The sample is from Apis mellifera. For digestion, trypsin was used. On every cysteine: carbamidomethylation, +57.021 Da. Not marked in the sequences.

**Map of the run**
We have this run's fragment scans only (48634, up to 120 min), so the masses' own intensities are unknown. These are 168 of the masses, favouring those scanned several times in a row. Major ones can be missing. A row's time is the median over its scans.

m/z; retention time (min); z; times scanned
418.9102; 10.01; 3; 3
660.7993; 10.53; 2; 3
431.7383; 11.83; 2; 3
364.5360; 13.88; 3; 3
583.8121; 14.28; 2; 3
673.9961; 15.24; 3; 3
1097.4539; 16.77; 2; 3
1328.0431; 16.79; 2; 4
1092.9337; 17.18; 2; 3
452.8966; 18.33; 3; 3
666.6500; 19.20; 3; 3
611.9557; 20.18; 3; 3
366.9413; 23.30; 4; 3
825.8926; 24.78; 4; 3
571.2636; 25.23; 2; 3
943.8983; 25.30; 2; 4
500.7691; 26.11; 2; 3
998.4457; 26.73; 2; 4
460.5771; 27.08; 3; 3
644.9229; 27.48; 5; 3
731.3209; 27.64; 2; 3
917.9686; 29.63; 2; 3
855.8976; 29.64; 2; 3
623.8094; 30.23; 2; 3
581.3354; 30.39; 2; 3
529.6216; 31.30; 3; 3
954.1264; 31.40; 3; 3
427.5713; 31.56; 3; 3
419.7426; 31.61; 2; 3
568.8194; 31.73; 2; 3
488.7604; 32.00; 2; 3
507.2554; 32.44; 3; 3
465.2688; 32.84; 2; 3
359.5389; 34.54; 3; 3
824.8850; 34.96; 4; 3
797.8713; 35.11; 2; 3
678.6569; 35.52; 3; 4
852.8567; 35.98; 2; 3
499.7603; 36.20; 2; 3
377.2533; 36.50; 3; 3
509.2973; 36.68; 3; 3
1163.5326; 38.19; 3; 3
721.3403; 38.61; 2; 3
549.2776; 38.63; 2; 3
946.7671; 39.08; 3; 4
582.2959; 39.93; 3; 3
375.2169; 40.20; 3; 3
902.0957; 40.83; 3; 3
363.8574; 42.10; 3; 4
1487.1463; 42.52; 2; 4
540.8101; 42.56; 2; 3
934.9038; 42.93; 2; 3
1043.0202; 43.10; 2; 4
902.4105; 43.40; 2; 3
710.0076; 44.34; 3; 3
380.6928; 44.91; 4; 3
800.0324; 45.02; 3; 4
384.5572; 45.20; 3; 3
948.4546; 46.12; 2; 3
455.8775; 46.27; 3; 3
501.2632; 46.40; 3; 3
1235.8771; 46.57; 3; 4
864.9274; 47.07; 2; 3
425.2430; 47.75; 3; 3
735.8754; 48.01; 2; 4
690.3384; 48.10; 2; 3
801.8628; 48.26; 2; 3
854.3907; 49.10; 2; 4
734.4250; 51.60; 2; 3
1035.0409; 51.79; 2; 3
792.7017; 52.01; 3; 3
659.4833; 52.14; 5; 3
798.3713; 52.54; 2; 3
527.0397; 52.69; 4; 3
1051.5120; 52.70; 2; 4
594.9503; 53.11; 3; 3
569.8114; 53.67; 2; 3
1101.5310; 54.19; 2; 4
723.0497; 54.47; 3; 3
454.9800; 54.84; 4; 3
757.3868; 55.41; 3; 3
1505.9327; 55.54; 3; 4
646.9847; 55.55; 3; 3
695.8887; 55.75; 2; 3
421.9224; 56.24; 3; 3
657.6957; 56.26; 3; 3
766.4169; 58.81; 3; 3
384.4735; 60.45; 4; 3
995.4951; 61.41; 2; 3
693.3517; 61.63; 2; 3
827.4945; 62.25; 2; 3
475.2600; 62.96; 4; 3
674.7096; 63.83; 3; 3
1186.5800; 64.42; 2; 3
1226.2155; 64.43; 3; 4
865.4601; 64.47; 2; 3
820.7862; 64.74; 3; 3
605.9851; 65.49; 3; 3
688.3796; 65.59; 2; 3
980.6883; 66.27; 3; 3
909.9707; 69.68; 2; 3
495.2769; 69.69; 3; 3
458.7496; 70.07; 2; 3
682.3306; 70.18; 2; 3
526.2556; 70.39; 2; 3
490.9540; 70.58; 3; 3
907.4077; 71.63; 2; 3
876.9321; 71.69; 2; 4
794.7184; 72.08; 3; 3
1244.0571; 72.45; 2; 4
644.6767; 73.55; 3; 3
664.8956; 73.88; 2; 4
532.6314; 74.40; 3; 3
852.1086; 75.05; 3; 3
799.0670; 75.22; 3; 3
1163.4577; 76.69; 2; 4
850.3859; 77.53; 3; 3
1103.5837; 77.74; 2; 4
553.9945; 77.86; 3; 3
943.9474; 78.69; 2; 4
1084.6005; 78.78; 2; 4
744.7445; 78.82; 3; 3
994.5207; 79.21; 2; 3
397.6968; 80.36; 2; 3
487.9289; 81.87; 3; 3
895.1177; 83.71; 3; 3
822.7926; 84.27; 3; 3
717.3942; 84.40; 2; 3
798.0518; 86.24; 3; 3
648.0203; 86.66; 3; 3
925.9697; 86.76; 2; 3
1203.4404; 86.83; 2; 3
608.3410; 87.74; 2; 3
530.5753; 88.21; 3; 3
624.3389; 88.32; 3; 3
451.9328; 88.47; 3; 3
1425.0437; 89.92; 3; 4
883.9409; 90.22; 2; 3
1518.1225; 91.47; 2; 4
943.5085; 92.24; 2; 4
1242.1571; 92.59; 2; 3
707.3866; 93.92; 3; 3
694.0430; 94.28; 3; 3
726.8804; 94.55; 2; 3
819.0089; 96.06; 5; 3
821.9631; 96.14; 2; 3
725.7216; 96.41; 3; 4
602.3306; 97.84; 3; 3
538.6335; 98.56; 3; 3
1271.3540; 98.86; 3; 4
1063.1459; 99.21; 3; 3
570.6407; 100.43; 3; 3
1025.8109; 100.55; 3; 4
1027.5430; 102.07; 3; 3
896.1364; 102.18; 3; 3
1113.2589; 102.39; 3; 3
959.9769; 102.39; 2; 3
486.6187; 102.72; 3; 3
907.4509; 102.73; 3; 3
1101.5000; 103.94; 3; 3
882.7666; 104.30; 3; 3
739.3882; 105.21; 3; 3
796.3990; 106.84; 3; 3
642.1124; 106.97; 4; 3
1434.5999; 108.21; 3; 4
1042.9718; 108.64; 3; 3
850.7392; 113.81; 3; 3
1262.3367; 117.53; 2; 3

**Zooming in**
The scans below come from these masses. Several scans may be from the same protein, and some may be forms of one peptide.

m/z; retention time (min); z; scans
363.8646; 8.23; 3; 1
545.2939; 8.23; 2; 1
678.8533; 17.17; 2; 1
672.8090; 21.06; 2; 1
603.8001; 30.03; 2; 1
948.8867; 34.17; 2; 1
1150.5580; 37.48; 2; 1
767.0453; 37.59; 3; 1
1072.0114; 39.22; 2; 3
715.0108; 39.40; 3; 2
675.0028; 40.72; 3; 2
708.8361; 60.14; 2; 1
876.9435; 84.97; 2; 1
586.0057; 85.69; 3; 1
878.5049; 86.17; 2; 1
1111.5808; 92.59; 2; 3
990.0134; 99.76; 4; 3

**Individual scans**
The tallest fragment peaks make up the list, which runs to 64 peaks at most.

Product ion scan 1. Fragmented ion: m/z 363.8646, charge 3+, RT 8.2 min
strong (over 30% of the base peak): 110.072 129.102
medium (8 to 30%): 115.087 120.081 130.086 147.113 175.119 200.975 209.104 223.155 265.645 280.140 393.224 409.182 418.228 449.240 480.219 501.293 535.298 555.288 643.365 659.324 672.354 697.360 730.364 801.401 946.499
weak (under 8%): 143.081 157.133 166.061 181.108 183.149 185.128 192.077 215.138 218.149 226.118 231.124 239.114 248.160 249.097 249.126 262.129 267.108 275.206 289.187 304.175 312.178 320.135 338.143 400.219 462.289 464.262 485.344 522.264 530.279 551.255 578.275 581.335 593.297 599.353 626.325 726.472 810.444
What each peak is: immonium H at 110.07; a2 at 115.09; y1-18 at 129.10; y1-17 at 130.09; b2 at 143.08; y1 at 147.11; LA-28 internal at 157.13; AH-28 internal at 181.11; LA internal at 185.13; AH internal at 209.10; y2 at 218.15; HE-28 internal at 239.11; HE-18 internal at 249.10; b3-18 at 262.13; HE internal at 267.11; b3 at 280.14; y3 at 289.19; AHE-18 internal at 320.14; AHE internal at 338.14; b4 at 393.22; y4-18 at 400.22; AAHE internal at 409.18; y4 at 418.23; b5 at 464.26; b6 at 535.30; y5 at 555.29; y6 at 626.33; b7 at 672.35; y7 at 697.36; b8 at 801.40; y8 at 810.44
Leading candidate: AAHLAAHEAAK, 0.99

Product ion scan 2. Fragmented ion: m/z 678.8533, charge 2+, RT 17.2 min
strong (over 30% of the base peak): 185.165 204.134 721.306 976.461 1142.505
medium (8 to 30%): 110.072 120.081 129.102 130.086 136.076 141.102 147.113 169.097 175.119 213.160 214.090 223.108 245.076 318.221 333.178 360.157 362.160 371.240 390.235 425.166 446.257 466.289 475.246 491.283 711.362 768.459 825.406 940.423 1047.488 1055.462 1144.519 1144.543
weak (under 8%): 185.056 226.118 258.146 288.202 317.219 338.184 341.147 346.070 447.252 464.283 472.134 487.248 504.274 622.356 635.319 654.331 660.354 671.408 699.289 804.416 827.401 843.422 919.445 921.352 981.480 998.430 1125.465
What each peak is: y1-18 at 129.10; y1-17 at 130.09; y1 at 147.11; a2 at 185.17; b2 at 213.16; PAG internal at 226.12; y2-18 at 258.15; y3 at 333.18; PAGD internal at 341.15; y4 at 446.26; y7 at 804.42; y8 at 919.45; y9 at 976.46; y10 at 1047.49; y11 at 1144.54
Leading candidate: VLPAGDQTEIGEK, 0.99

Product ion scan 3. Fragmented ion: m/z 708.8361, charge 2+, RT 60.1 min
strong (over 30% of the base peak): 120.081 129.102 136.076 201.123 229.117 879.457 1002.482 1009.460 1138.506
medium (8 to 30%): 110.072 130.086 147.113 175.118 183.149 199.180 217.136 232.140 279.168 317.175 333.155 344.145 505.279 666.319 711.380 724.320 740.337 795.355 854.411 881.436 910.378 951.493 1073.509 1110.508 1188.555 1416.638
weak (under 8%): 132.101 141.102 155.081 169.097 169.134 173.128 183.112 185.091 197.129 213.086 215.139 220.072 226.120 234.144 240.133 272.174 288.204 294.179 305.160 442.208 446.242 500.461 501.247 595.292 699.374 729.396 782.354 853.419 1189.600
What each peak is: immonium F at 120.08; y1 at 132.10; AP-28 internal at 141.10; AP internal at 169.10; PD-28 internal at 185.09; a2 at 201.12; PD internal at 213.09; b2 at 229.12; y2 at 279.17; b3 at 344.15; PREPDE internal at 724.32; y8 at 1002.48; b9 at 1009.46; y9 at 1073.51; a10 at 1110.51; b10 at 1138.51; y10 at 1188.56
Leading candidate: DLDAPREPDEFL, 0.99

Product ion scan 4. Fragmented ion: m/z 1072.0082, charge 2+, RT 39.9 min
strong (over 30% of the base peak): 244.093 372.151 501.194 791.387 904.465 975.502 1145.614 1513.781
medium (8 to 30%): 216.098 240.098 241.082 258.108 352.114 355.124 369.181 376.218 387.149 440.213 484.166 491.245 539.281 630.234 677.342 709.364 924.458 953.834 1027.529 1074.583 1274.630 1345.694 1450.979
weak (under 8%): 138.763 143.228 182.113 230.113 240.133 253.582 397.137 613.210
What each peak is: a2 at 216.10; TQ internal at 230.11; EQ-18 internal at 240.10; PAA internal at 240.13; b2 at 244.09; EQ internal at 258.11; b3-17 at 355.12; b3 at 372.15; y3 at 376.22; EQE internal at 387.15; PAAEA internal at 440.21; b4-17 at 484.17; y4 at 491.25; b4 at 501.19; PAAEAV internal at 539.28; b5-17 at 613.21; b5 at 630.23; y6 at 677.34; y7 at 791.39; y8 at 904.47; y9 at 975.50; y10 at 1074.58; y11 at 1145.61; y13 at 1345.69; y15 at 1513.78
Leading candidate: NEQEEPAAEAVALNSVDTQK, 0.99

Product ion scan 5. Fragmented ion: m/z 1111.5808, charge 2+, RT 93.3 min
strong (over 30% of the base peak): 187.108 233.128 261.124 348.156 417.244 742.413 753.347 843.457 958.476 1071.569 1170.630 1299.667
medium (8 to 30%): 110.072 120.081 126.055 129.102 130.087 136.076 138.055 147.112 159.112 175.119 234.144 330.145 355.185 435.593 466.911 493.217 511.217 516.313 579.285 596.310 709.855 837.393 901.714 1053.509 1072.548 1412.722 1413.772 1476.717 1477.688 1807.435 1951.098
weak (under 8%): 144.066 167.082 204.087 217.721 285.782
What each peak is: y1-18 at 129.10; y1-17 at 130.09; immonium Y at 136.08; y1 at 147.11; a2 at 159.11; b2 at 187.11; PY-28 internal at 233.13; PY internal at 261.12; PYS-18 internal at 330.15; PYS internal at 348.16; y4 at 417.24; PYSY internal at 511.22; y5 at 516.31; y7 at 742.41; PYSYLE internal at 753.35; y8 at 843.46; y9 at 958.48; y10 at 1071.57; y11 at 1170.63; y12 at 1299.67
Leading candidate: SVIPYSYLEVLDTPEVAQAK, 0.99

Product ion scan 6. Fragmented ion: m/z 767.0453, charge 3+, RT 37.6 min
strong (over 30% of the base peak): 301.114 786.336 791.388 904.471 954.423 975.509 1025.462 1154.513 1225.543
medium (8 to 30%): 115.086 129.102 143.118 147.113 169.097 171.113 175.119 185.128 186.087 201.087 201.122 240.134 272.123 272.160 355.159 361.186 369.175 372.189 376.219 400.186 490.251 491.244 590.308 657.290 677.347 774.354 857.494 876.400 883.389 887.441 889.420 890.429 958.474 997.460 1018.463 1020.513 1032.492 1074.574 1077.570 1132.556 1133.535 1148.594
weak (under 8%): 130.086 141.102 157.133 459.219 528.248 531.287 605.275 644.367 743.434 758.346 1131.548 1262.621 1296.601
Compared with scan 4, this peptide measures about 156.11 Da heavier. Recurring here: that scan's y3, y4, y6, y7, y8, y9 and y10. Moved by the same mass: scan 4's b5 to 786.34 (b6 here).
What each peak is: y1-18 at 129.10; y1-17 at 130.09; PA-28 internal at 141.10; AV-28 internal at 143.12; y1 at 147.11; AL-28 internal at 157.13; PA internal at 169.10; AV internal at 171.11; AL internal at 185.13; AE internal at 201.09; PAA internal at 240.13; AAE internal at 272.12; EPAA internal at 369.18; y3 at 376.22; y4 at 491.24; b4 at 528.25; y5 at 590.31; b5 at 657.29; y6 at 677.35; a6 at 758.35; y7-17 at 774.35; b6 at 786.34; y7 at 791.39; b7 at 883.39; y8-17 at 887.44; y8 at 904.47; b8 at 954.42; y9-17 at 958.47; y9 at 975.51; b9 at 1025.46; y10 at 1074.57; b10 at 1154.51; b11 at 1225.54
Leading candidate: RNEQEEPAAEAVALNSVDTQK, 0.99
Likely co-fragmented peptide: ANDVIEGNIDVEDK, 2+, precursor 765.87. Ions: b2 at 186.09; b3 at 301.11; y4 at 490.25; y5 at 605.28; y8 at 889.42; y9 at 1018.46; y10 at 1131.55

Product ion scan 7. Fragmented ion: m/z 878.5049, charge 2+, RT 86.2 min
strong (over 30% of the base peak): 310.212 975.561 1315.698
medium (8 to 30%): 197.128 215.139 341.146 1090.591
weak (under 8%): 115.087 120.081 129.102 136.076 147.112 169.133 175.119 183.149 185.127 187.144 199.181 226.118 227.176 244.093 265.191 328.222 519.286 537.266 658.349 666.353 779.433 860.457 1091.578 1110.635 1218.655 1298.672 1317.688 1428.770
What each peak is: immonium F at 120.08; y1 at 175.12; a2 at 187.14; b2-18 at 197.13; II-28 internal at 199.18; b2 at 215.14; PQ internal at 226.12; II internal at 227.18; QD internal at 244.09; b3-18 at 310.21; b3 at 328.22; PQD internal at 341.15; y5 at 519.29; PQDPV internal at 537.27; y12(2+) at 658.35; y6 at 666.35; y7 at 779.43; y9 at 975.56; y10 at 1090.59; y11 at 1218.66; y12-17 at 1298.67; y12 at 1315.70; y13 at 1428.77
Leading candidate: LTIIPQDPVLFSGSLR, 0.99

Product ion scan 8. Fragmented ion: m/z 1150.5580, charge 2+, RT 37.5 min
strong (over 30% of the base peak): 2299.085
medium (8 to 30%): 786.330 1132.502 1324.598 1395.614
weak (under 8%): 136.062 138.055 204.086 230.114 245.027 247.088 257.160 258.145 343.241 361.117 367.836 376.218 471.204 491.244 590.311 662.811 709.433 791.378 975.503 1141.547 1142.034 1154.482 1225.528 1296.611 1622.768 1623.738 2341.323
What each peak is: y2-18 at 257.16; y2-17 at 258.15; y3 at 376.22; y4 at 491.24; y5 at 590.31; b12(2+) at 662.81; b6 at 786.33; y7 at 791.38; y9 at 975.50; precursor-17(2+) at 1141.55; b10 at 1154.48; b11 at 1225.53; a12 at 1296.61; b12 at 1324.60; b15 at 1622.77; precursor at 2299.09
Leading candidate: RNEQEEPAAEAVALNSVDTQK with an M+1 precursor, 0.90

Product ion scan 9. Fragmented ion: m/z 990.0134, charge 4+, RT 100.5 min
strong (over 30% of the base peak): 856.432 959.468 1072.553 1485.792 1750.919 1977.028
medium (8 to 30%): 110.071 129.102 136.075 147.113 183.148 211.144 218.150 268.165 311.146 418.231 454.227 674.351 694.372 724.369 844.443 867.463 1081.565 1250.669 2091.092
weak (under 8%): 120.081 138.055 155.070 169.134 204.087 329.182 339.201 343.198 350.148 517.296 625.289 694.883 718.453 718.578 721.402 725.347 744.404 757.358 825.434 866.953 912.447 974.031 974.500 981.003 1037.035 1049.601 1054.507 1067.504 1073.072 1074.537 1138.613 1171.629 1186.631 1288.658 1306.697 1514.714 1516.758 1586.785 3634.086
What each peak is: immonium H at 110.07; y1-18 at 129.10; immonium Y at 136.08; y1 at 147.11; PL-28 internal at 183.15; PL internal at 211.14; y2 at 218.15; VPA internal at 268.17; b3 at 329.18; GAPL internal at 339.20; y4 at 418.23; PLGAD internal at 454.23; y5 at 517.30; b13(2+) at 694.37; b7 at 757.36; b15(2+) at 825.43; y8 at 844.44; b8 at 856.43; b16-18(2+) at 866.95; b16-17(2+) at 867.46; y9 at 959.47; b18(2+) at 974.03; b20-18(2+) at 1037.04; y10 at 1072.55; b21-17(2+) at 1073.07; b21(2+) at 1081.57; y11 at 1171.63; b23(2+) at 1186.63; b12 at 1250.67; b16 at 1750.92; b20 at 2091.09
Leading candidate: NTLGYAHVPALIHVYTPVSGAPLGADGNVIDTPEVAEAK, 0.99

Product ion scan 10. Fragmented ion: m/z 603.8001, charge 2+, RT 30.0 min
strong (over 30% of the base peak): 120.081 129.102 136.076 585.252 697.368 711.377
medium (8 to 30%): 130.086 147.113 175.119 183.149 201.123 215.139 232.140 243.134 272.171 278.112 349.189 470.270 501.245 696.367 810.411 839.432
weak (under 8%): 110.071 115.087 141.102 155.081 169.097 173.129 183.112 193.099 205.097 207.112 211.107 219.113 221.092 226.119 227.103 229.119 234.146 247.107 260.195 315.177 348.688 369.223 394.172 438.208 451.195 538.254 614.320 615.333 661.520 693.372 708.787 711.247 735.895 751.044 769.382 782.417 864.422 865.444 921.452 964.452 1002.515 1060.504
What each peak is: immonium F at 120.08; immonium Y at 136.08; AP-28 internal at 141.10; GP internal at 155.08; AP internal at 169.10; y1 at 175.12; GY-28 internal at 193.10; b2 at 205.10; GY internal at 221.09; GAP internal at 226.12; y2 at 232.14; GYG internal at 278.11; y5 at 501.25; y6 at 614.32; y7-18 at 693.37; y7 at 711.38; y8 at 782.42; y9 at 839.43; y10 at 1002.52
Leading candidate: FGYGAPIGPDGR, 0.99

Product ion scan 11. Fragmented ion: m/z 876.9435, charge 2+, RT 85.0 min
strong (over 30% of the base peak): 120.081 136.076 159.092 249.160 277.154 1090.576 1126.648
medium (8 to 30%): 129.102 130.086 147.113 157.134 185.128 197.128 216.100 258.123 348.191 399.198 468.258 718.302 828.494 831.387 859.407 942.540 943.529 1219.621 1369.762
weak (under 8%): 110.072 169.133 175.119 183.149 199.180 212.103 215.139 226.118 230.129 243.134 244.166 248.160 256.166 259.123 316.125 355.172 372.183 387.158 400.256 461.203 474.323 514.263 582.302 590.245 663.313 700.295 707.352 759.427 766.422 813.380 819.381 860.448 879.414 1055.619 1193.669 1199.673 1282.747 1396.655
What each peak is: immonium F at 120.08; y1-18 at 129.10; y1-17 at 130.09; immonium Y at 136.08; y1 at 147.11; immonium W at 159.09; AW-28 internal at 230.13; a2 at 249.16; AW internal at 258.12; b2 at 277.15; b3 at 348.19; EPSF internal at 461.20; PSFEE internal at 590.25; b5 at 663.31; PSFEEQ internal at 718.30; y6 at 759.43; y9 at 1090.58; y10 at 1219.62
Leading candidate: LYAWEPSFEEQILK, 0.75
Likely co-fragmented peptide: AIAQSGVAINPWAIITK, 2+, precursor 877.00. Ions: b2 at 185.13; y2 at 248.16; b3 at 256.17; y7 at 828.49; y8 at 942.54; y9 at 1055.62; y12 at 1282.75

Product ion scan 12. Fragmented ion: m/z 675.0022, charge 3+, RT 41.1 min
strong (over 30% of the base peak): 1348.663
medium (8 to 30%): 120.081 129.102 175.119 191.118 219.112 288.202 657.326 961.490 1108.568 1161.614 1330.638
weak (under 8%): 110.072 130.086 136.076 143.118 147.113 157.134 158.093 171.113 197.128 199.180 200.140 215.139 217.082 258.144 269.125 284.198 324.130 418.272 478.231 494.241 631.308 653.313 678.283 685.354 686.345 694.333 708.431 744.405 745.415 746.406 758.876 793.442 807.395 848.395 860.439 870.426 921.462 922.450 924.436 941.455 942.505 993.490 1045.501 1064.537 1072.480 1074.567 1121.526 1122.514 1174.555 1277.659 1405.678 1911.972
What each peak is: immonium F at 120.08; y1-17 at 158.09; y1 at 175.12; a2 at 191.12; y3-17(2+) at 200.14; b2 at 219.11; y12-18(2+) at 694.33; y6 at 745.42; y7 at 860.44; y8 at 961.49; b10-17 at 1045.50; y9 at 1074.57; y10 at 1161.61; y12 at 1405.68
Leading candidate: AFLGTQEDSITDEEAIKR, 0.90

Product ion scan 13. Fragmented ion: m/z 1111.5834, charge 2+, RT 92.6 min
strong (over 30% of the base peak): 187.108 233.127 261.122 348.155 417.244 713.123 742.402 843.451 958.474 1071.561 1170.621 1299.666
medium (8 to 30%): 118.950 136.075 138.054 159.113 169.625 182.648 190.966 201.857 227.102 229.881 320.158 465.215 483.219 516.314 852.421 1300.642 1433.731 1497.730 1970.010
The same precursor as scan 5. The peaks in common include scan 5's y4, y5, y7, y8, y9, y10, y11 and y12.
What each peak is: immonium Y at 136.08; a2 at 159.11; b2 at 187.11; PE internal at 227.10; PY-28 internal at 233.13; PY internal at 261.12; PYS internal at 348.16; y4 at 417.24; y5 at 516.31; y7 at 742.40; y8 at 843.45; y9 at 958.47; y10 at 1071.56; y11 at 1170.62; y12 at 1299.67
Leading candidate: SVIPYSYLEVLDTPEVAQAK, 0.90

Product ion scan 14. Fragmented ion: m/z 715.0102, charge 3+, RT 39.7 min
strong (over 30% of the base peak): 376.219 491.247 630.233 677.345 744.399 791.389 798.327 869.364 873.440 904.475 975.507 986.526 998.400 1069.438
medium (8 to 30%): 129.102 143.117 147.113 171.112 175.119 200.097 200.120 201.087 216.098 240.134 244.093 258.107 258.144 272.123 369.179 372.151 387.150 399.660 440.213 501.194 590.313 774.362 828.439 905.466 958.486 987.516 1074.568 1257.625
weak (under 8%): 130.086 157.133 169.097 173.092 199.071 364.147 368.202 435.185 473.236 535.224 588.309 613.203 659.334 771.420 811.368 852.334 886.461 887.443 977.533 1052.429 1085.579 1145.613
The same neutral mass as scan 4, in a different charge state and at about the same time. Shared peaks include that scan's y3, y4, y6, y7, y8, y9, y10 and y11.
What each peak is: y1-18 at 129.10; y1-17 at 130.09; AV-28 internal at 143.12; y1 at 147.11; PA internal at 169.10; AV internal at 171.11; AE-28 internal at 173.09; AE internal at 201.09; a2 at 216.10; PAA internal at 240.13; b2 at 244.09; EQ internal at 258.11; y2-17 at 258.14; AAE internal at 272.12; EPAA internal at 369.18; b3 at 372.15; y3 at 376.22; EQE internal at 387.15; PAAEA internal at 440.21; y4-18 at 473.24; y4 at 491.25; b4 at 501.19; y5 at 590.31; b5-17 at 613.20; b5 at 630.23; y6-18 at 659.33; y6 at 677.35; y7-17 at 774.36; y7 at 791.39; b7 at 798.33; b8-17 at 852.33; b8 at 869.36; y8-18 at 886.46; y8-17 at 887.44; y8 at 904.48; y9-17 at 958.49; y9 at 975.51; b9 at 998.40; b10 at 1069.44; y10 at 1074.57; y11 at 1145.61; y12-17 at 1257.63
Leading candidate: NEQEEPAAEAVALNSVDTQK, 0.99

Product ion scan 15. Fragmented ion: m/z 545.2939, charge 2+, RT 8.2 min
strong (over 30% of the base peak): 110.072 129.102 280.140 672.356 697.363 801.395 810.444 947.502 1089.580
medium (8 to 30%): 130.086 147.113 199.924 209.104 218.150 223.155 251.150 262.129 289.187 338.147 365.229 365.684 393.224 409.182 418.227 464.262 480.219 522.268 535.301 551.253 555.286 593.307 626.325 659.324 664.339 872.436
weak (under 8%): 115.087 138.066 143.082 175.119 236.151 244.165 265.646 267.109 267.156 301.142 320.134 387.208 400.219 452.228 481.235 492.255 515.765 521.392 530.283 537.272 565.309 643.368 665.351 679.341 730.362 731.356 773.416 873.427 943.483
Same neutral mass as scan 1, in a different charge state and at about the same time. The peaks in common include scan 1's y1, y2, y3, y4, y5, y6, y7 and y8.
What each peak is: immonium H at 110.07; a2 at 115.09; y1-18 at 129.10; y1-17 at 130.09; b2 at 143.08; y1 at 147.11; AH internal at 209.10; y2 at 218.15; HL-28 internal at 223.16; HL internal at 251.15; b3-18 at 262.13; HE internal at 267.11; b3 at 280.14; y3 at 289.19; AHE-18 internal at 320.13; AHE internal at 338.15; a4 at 365.23; b4 at 393.22; y4-18 at 400.22; AAHE internal at 409.18; y4 at 418.23; b5 at 464.26; b6 at 535.30; y5-18 at 537.27; y5 at 555.29; y6 at 626.33; b7 at 672.36; y7 at 697.36; b8 at 801.40; y8 at 810.44; b9 at 872.44; b10 at 943.48; y9 at 947.50; precursor at 1089.58
Leading candidate: AAHLAAHEAAK, 0.99

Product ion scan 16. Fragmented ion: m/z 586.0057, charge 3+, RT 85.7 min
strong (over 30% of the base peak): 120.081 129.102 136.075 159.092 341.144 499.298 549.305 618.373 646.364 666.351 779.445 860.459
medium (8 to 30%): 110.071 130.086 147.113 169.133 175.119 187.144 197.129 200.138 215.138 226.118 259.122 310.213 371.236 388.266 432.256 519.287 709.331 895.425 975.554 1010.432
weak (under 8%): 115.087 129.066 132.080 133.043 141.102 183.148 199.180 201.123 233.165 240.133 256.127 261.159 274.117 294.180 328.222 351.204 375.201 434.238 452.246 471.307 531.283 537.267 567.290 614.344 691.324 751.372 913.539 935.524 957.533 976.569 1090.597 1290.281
The same neutral mass as scan 7, at another charge and at about the same time. Shared peaks include scan 7's b2, b3, y1, y5, y6, y7, y9 and y10.
What each peak is: immonium F at 120.08; y1 at 175.12; a2 at 187.14; b2-18 at 197.13; b2 at 215.14; b3-18 at 310.21; b3 at 328.22; PQD internal at 341.14; y4 at 432.26; y5 at 519.29; PQDPV internal at 537.27; y6 at 666.35; y7 at 779.45; y9-18 at 957.53; y9 at 975.55; y10 at 1090.60
Leading candidate: LTIIPQDPVLFSGSLR, 0.99
Likely co-fragmented peptide: RTIQFVDWCPTGFK, 3+, precursor 585.63. Ions: y1 at 147.11; y2 at 294.18; y3 at 351.20; b3 at 371.24; y4 at 452.25; b4 at 499.30; y5 at 549.31; b5 at 646.36; y6 at 709.33; b7 at 860.46; y8 at 1010.43

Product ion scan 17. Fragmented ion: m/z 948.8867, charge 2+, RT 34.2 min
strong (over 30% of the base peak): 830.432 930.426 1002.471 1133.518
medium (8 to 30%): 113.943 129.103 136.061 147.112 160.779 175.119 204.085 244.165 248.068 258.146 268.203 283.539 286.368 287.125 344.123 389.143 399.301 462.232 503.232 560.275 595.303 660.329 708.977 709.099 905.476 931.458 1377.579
What each peak is: y1 at 175.12; b2 at 248.07; y6 at 660.33; y8 at 830.43; y10 at 1002.47; y11 at 1133.52; y13 at 1377.58
Leading candidate: SCNSADEMGDGIGLEADR, 0.90

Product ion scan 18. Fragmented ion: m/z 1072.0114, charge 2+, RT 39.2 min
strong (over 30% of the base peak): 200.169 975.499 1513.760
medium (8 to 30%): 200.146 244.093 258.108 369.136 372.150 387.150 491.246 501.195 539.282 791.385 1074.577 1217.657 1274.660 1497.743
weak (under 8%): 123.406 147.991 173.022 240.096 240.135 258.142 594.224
Same neutral mass as scan 14, in a different charge state. Recurring here: scan 14's b2, b3, b4, y4, y7, y9 and y10.
What each peak is: EQ-18 internal at 240.10; PAA internal at 240.14; b2 at 244.09; EQ internal at 258.11; y2-17 at 258.14; b3 at 372.15; EQE internal at 387.15; y4 at 491.25; b4 at 501.20; PAAEAV internal at 539.28; y7 at 791.39; y9 at 975.50; y10 at 1074.58; y12 at 1274.66; y15 at 1513.76
Leading candidate: NEQEEPAAEAVALNSVDTQK, 0.90

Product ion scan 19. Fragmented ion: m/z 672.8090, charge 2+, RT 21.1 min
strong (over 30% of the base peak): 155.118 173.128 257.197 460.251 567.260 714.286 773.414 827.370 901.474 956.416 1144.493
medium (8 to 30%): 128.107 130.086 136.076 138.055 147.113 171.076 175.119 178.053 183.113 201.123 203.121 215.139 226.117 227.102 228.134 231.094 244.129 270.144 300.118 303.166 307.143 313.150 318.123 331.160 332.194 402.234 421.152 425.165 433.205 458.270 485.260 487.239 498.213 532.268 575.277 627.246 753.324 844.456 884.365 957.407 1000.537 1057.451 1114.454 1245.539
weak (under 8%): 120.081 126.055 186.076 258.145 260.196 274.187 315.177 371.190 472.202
What each peak is: immonium Y at 136.08; a2 at 173.13; y1 at 175.12; b2-18 at 183.11; b2 at 201.12; b3-18 at 270.14; y2-17 at 318.12; b4-18 at 371.19; y3 at 498.21; y5 at 714.29; y6 at 827.37; y7 at 956.42; y8 at 1057.45; y9 at 1144.49; y10 at 1245.54
Leading candidate: VTSTELSEYCR, 0.99
Likely co-fragmented peptide: ISSGVGAVVDGAGGAK, 2+, precursor 672.86. Ions: y1 at 147.11; y4 at 332.19; y6 at 460.25; y7 at 575.28; y9 at 773.41; y10 at 844.46; y11 at 901.47; y12 at 1000.54

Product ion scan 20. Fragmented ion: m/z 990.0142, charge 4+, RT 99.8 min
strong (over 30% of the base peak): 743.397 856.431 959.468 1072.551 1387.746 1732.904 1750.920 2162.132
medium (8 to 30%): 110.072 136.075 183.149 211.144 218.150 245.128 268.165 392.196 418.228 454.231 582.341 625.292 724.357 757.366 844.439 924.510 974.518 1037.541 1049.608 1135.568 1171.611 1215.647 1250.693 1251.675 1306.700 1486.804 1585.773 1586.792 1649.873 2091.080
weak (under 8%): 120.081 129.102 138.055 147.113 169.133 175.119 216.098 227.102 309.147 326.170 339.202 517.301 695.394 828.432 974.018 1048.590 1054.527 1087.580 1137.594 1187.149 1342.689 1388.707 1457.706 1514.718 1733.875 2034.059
The same precursor as scan 9. Recurring here: scan 9's y1, y2, y4, y5, y8, y9, y10 and y11.
What each peak is: immonium H at 110.07; y1-18 at 129.10; immonium Y at 136.08; y1 at 147.11; PL-28 internal at 183.15; PL internal at 211.14; b2 at 216.10; y2 at 218.15; PE internal at 227.10; VPA internal at 268.17; PEV internal at 326.17; GAPL internal at 339.20; y4 at 418.23; PLGAD internal at 454.23; y5 at 517.30; y7 at 743.40; b7 at 757.37; a8 at 828.43; y8 at 844.44; b8 at 856.43; b17(2+) at 924.51; y9 at 959.47; b18(2+) at 974.02; b20-17(2+) at 1037.54; y10-18 at 1054.53; y10 at 1072.55; b11 at 1137.59; y11 at 1171.61; b12 at 1250.69; y13 at 1342.69; b13 at 1387.75; y14 at 1457.71; b14 at 1486.80; y16 at 1585.77; b15 at 1649.87; b16-18 at 1732.90; b16-17 at 1733.88; b16 at 1750.92; b19 at 2034.06; b20 at 2091.08; b21 at 2162.13
Leading candidate: NTLGYAHVPALIHVYTPVSGAPLGADGNVIDTPEVAEAK, 0.99

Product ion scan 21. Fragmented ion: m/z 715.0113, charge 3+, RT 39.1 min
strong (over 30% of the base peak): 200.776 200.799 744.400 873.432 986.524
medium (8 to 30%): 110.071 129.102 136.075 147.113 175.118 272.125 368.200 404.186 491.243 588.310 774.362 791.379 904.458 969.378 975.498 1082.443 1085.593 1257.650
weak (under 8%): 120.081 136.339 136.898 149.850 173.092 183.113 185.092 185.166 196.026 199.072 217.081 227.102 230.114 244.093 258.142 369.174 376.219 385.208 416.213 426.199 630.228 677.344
The same precursor as scan 14. Recurring here: scan 14's b5, y1, y3, y4, y6, y7, y8 and y9.
What each peak is: y1-18 at 129.10; y1 at 147.11; b2 at 244.09; y2-17 at 258.14; y3 at 376.22; y4 at 491.24; b5 at 630.23; y6 at 677.34; y7-17 at 774.36; y7 at 791.38; y8 at 904.46; y9 at 975.50; y12-17 at 1257.65
Leading candidate: NEQEEPAAEAVALNSVDTQK, 0.90

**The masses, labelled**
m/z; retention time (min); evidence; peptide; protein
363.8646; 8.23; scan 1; AAHLAAHEAAK; Cuticle protein 18.7 (A0A7M7LPA5)
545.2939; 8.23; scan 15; AAHLAAHEAAK; Cuticle protein 18.7 (A0A7M7LPA5)
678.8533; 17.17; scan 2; VLPAGDQTEIGEK; ABC-type glutathione-S-conjugate transporter (A0A7M7GLJ8)
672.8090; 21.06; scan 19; VTSTELSEYCR; Serrate RNA effector molecule homolog (A0A7M7R9C2)
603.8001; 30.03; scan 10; FGYGAPIGPDGR; Cuticle protein 18.7 (A0A7M7LPA5)
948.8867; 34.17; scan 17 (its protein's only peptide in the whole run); SCNSADEMGDGIGLEADR; Moesin/ezrin/radixin homolog 1 (A0A7M7MRB6) (rests on one peptide)
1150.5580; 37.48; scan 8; RNEQEEPAAEAVALNSVDTQK with an M+1 precursor; Aquaporin isoform X1 (A0A7M7MMR3)
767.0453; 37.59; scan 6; RNEQEEPAAEAVALNSVDTQK; Aquaporin isoform X1 (A0A7M7MMR3)
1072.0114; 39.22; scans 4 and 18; NEQEEPAAEAVALNSVDTQK; Aquaporin isoform X1 (A0A7M7MMR3)
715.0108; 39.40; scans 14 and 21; NEQEEPAAEAVALNSVDTQK; Aquaporin isoform X1 (A0A7M7MMR3)
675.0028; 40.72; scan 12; AFLGTQEDSITDEEAIKR; Serrate RNA effector molecule homolog (A0A7M7R9C2)
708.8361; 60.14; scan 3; DLDAPREPDEFL; Serrate RNA effector molecule homolog (A0A7M7R9C2)
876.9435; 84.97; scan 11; LYAWEPSFEEQILK (uncertain); ABC-type glutathione-S-conjugate transporter (A0A7M7GLJ8), if the peptide is right
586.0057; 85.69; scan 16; LTIIPQDPVLFSGSLR; ABC-type glutathione-S-conjugate transporter (A0A7M7GLJ8)
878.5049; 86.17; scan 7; LTIIPQDPVLFSGSLR; ABC-type glutathione-S-conjugate transporter (A0A7M7GLJ8)
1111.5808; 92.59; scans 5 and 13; SVIPYSYLEVLDTPEVAQAK; Cuticle protein 18.7 (A0A7M7LPA5)
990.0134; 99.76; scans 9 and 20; NTLGYAHVPALIHVYTPVSGAPLGADGNVIDTPEVAEAK; Cuticle protein 18.7 (A0A7M7LPA5)

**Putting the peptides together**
- Scans 1, 5, 9, 10, 13, 15 and 20: 4 peptides of Cuticle protein 18.7 (100576916, A0A7M7LPA5). These scans cover residues 23-42, 56-94, 128-139 and 151-161 of its 166 residues.
- Scans 2, 7 and 16: 2 peptides of ABC-type glutathione-S-conjugate transporter (LOC412217, A0A7M7GLJ8). These scans cover residues 732-744 and 1373-1388 of its 1536 residues. Scan 11 may belong here too.
- Scans 3, 12 and 19: 3 peptides of Serrate RNA effector molecule homolog (LOC413091, A0A7M7R9C2). These scans cover residues 157-174, 721-731 and 909-920 of its 920 residues.
- Scans 4, 6, 8, 14, 18 and 21: 2 peptides of Aquaporin isoform X1 (551806, A0A7M7MMR3). These scans cover residues 286-306 of its 309 residues.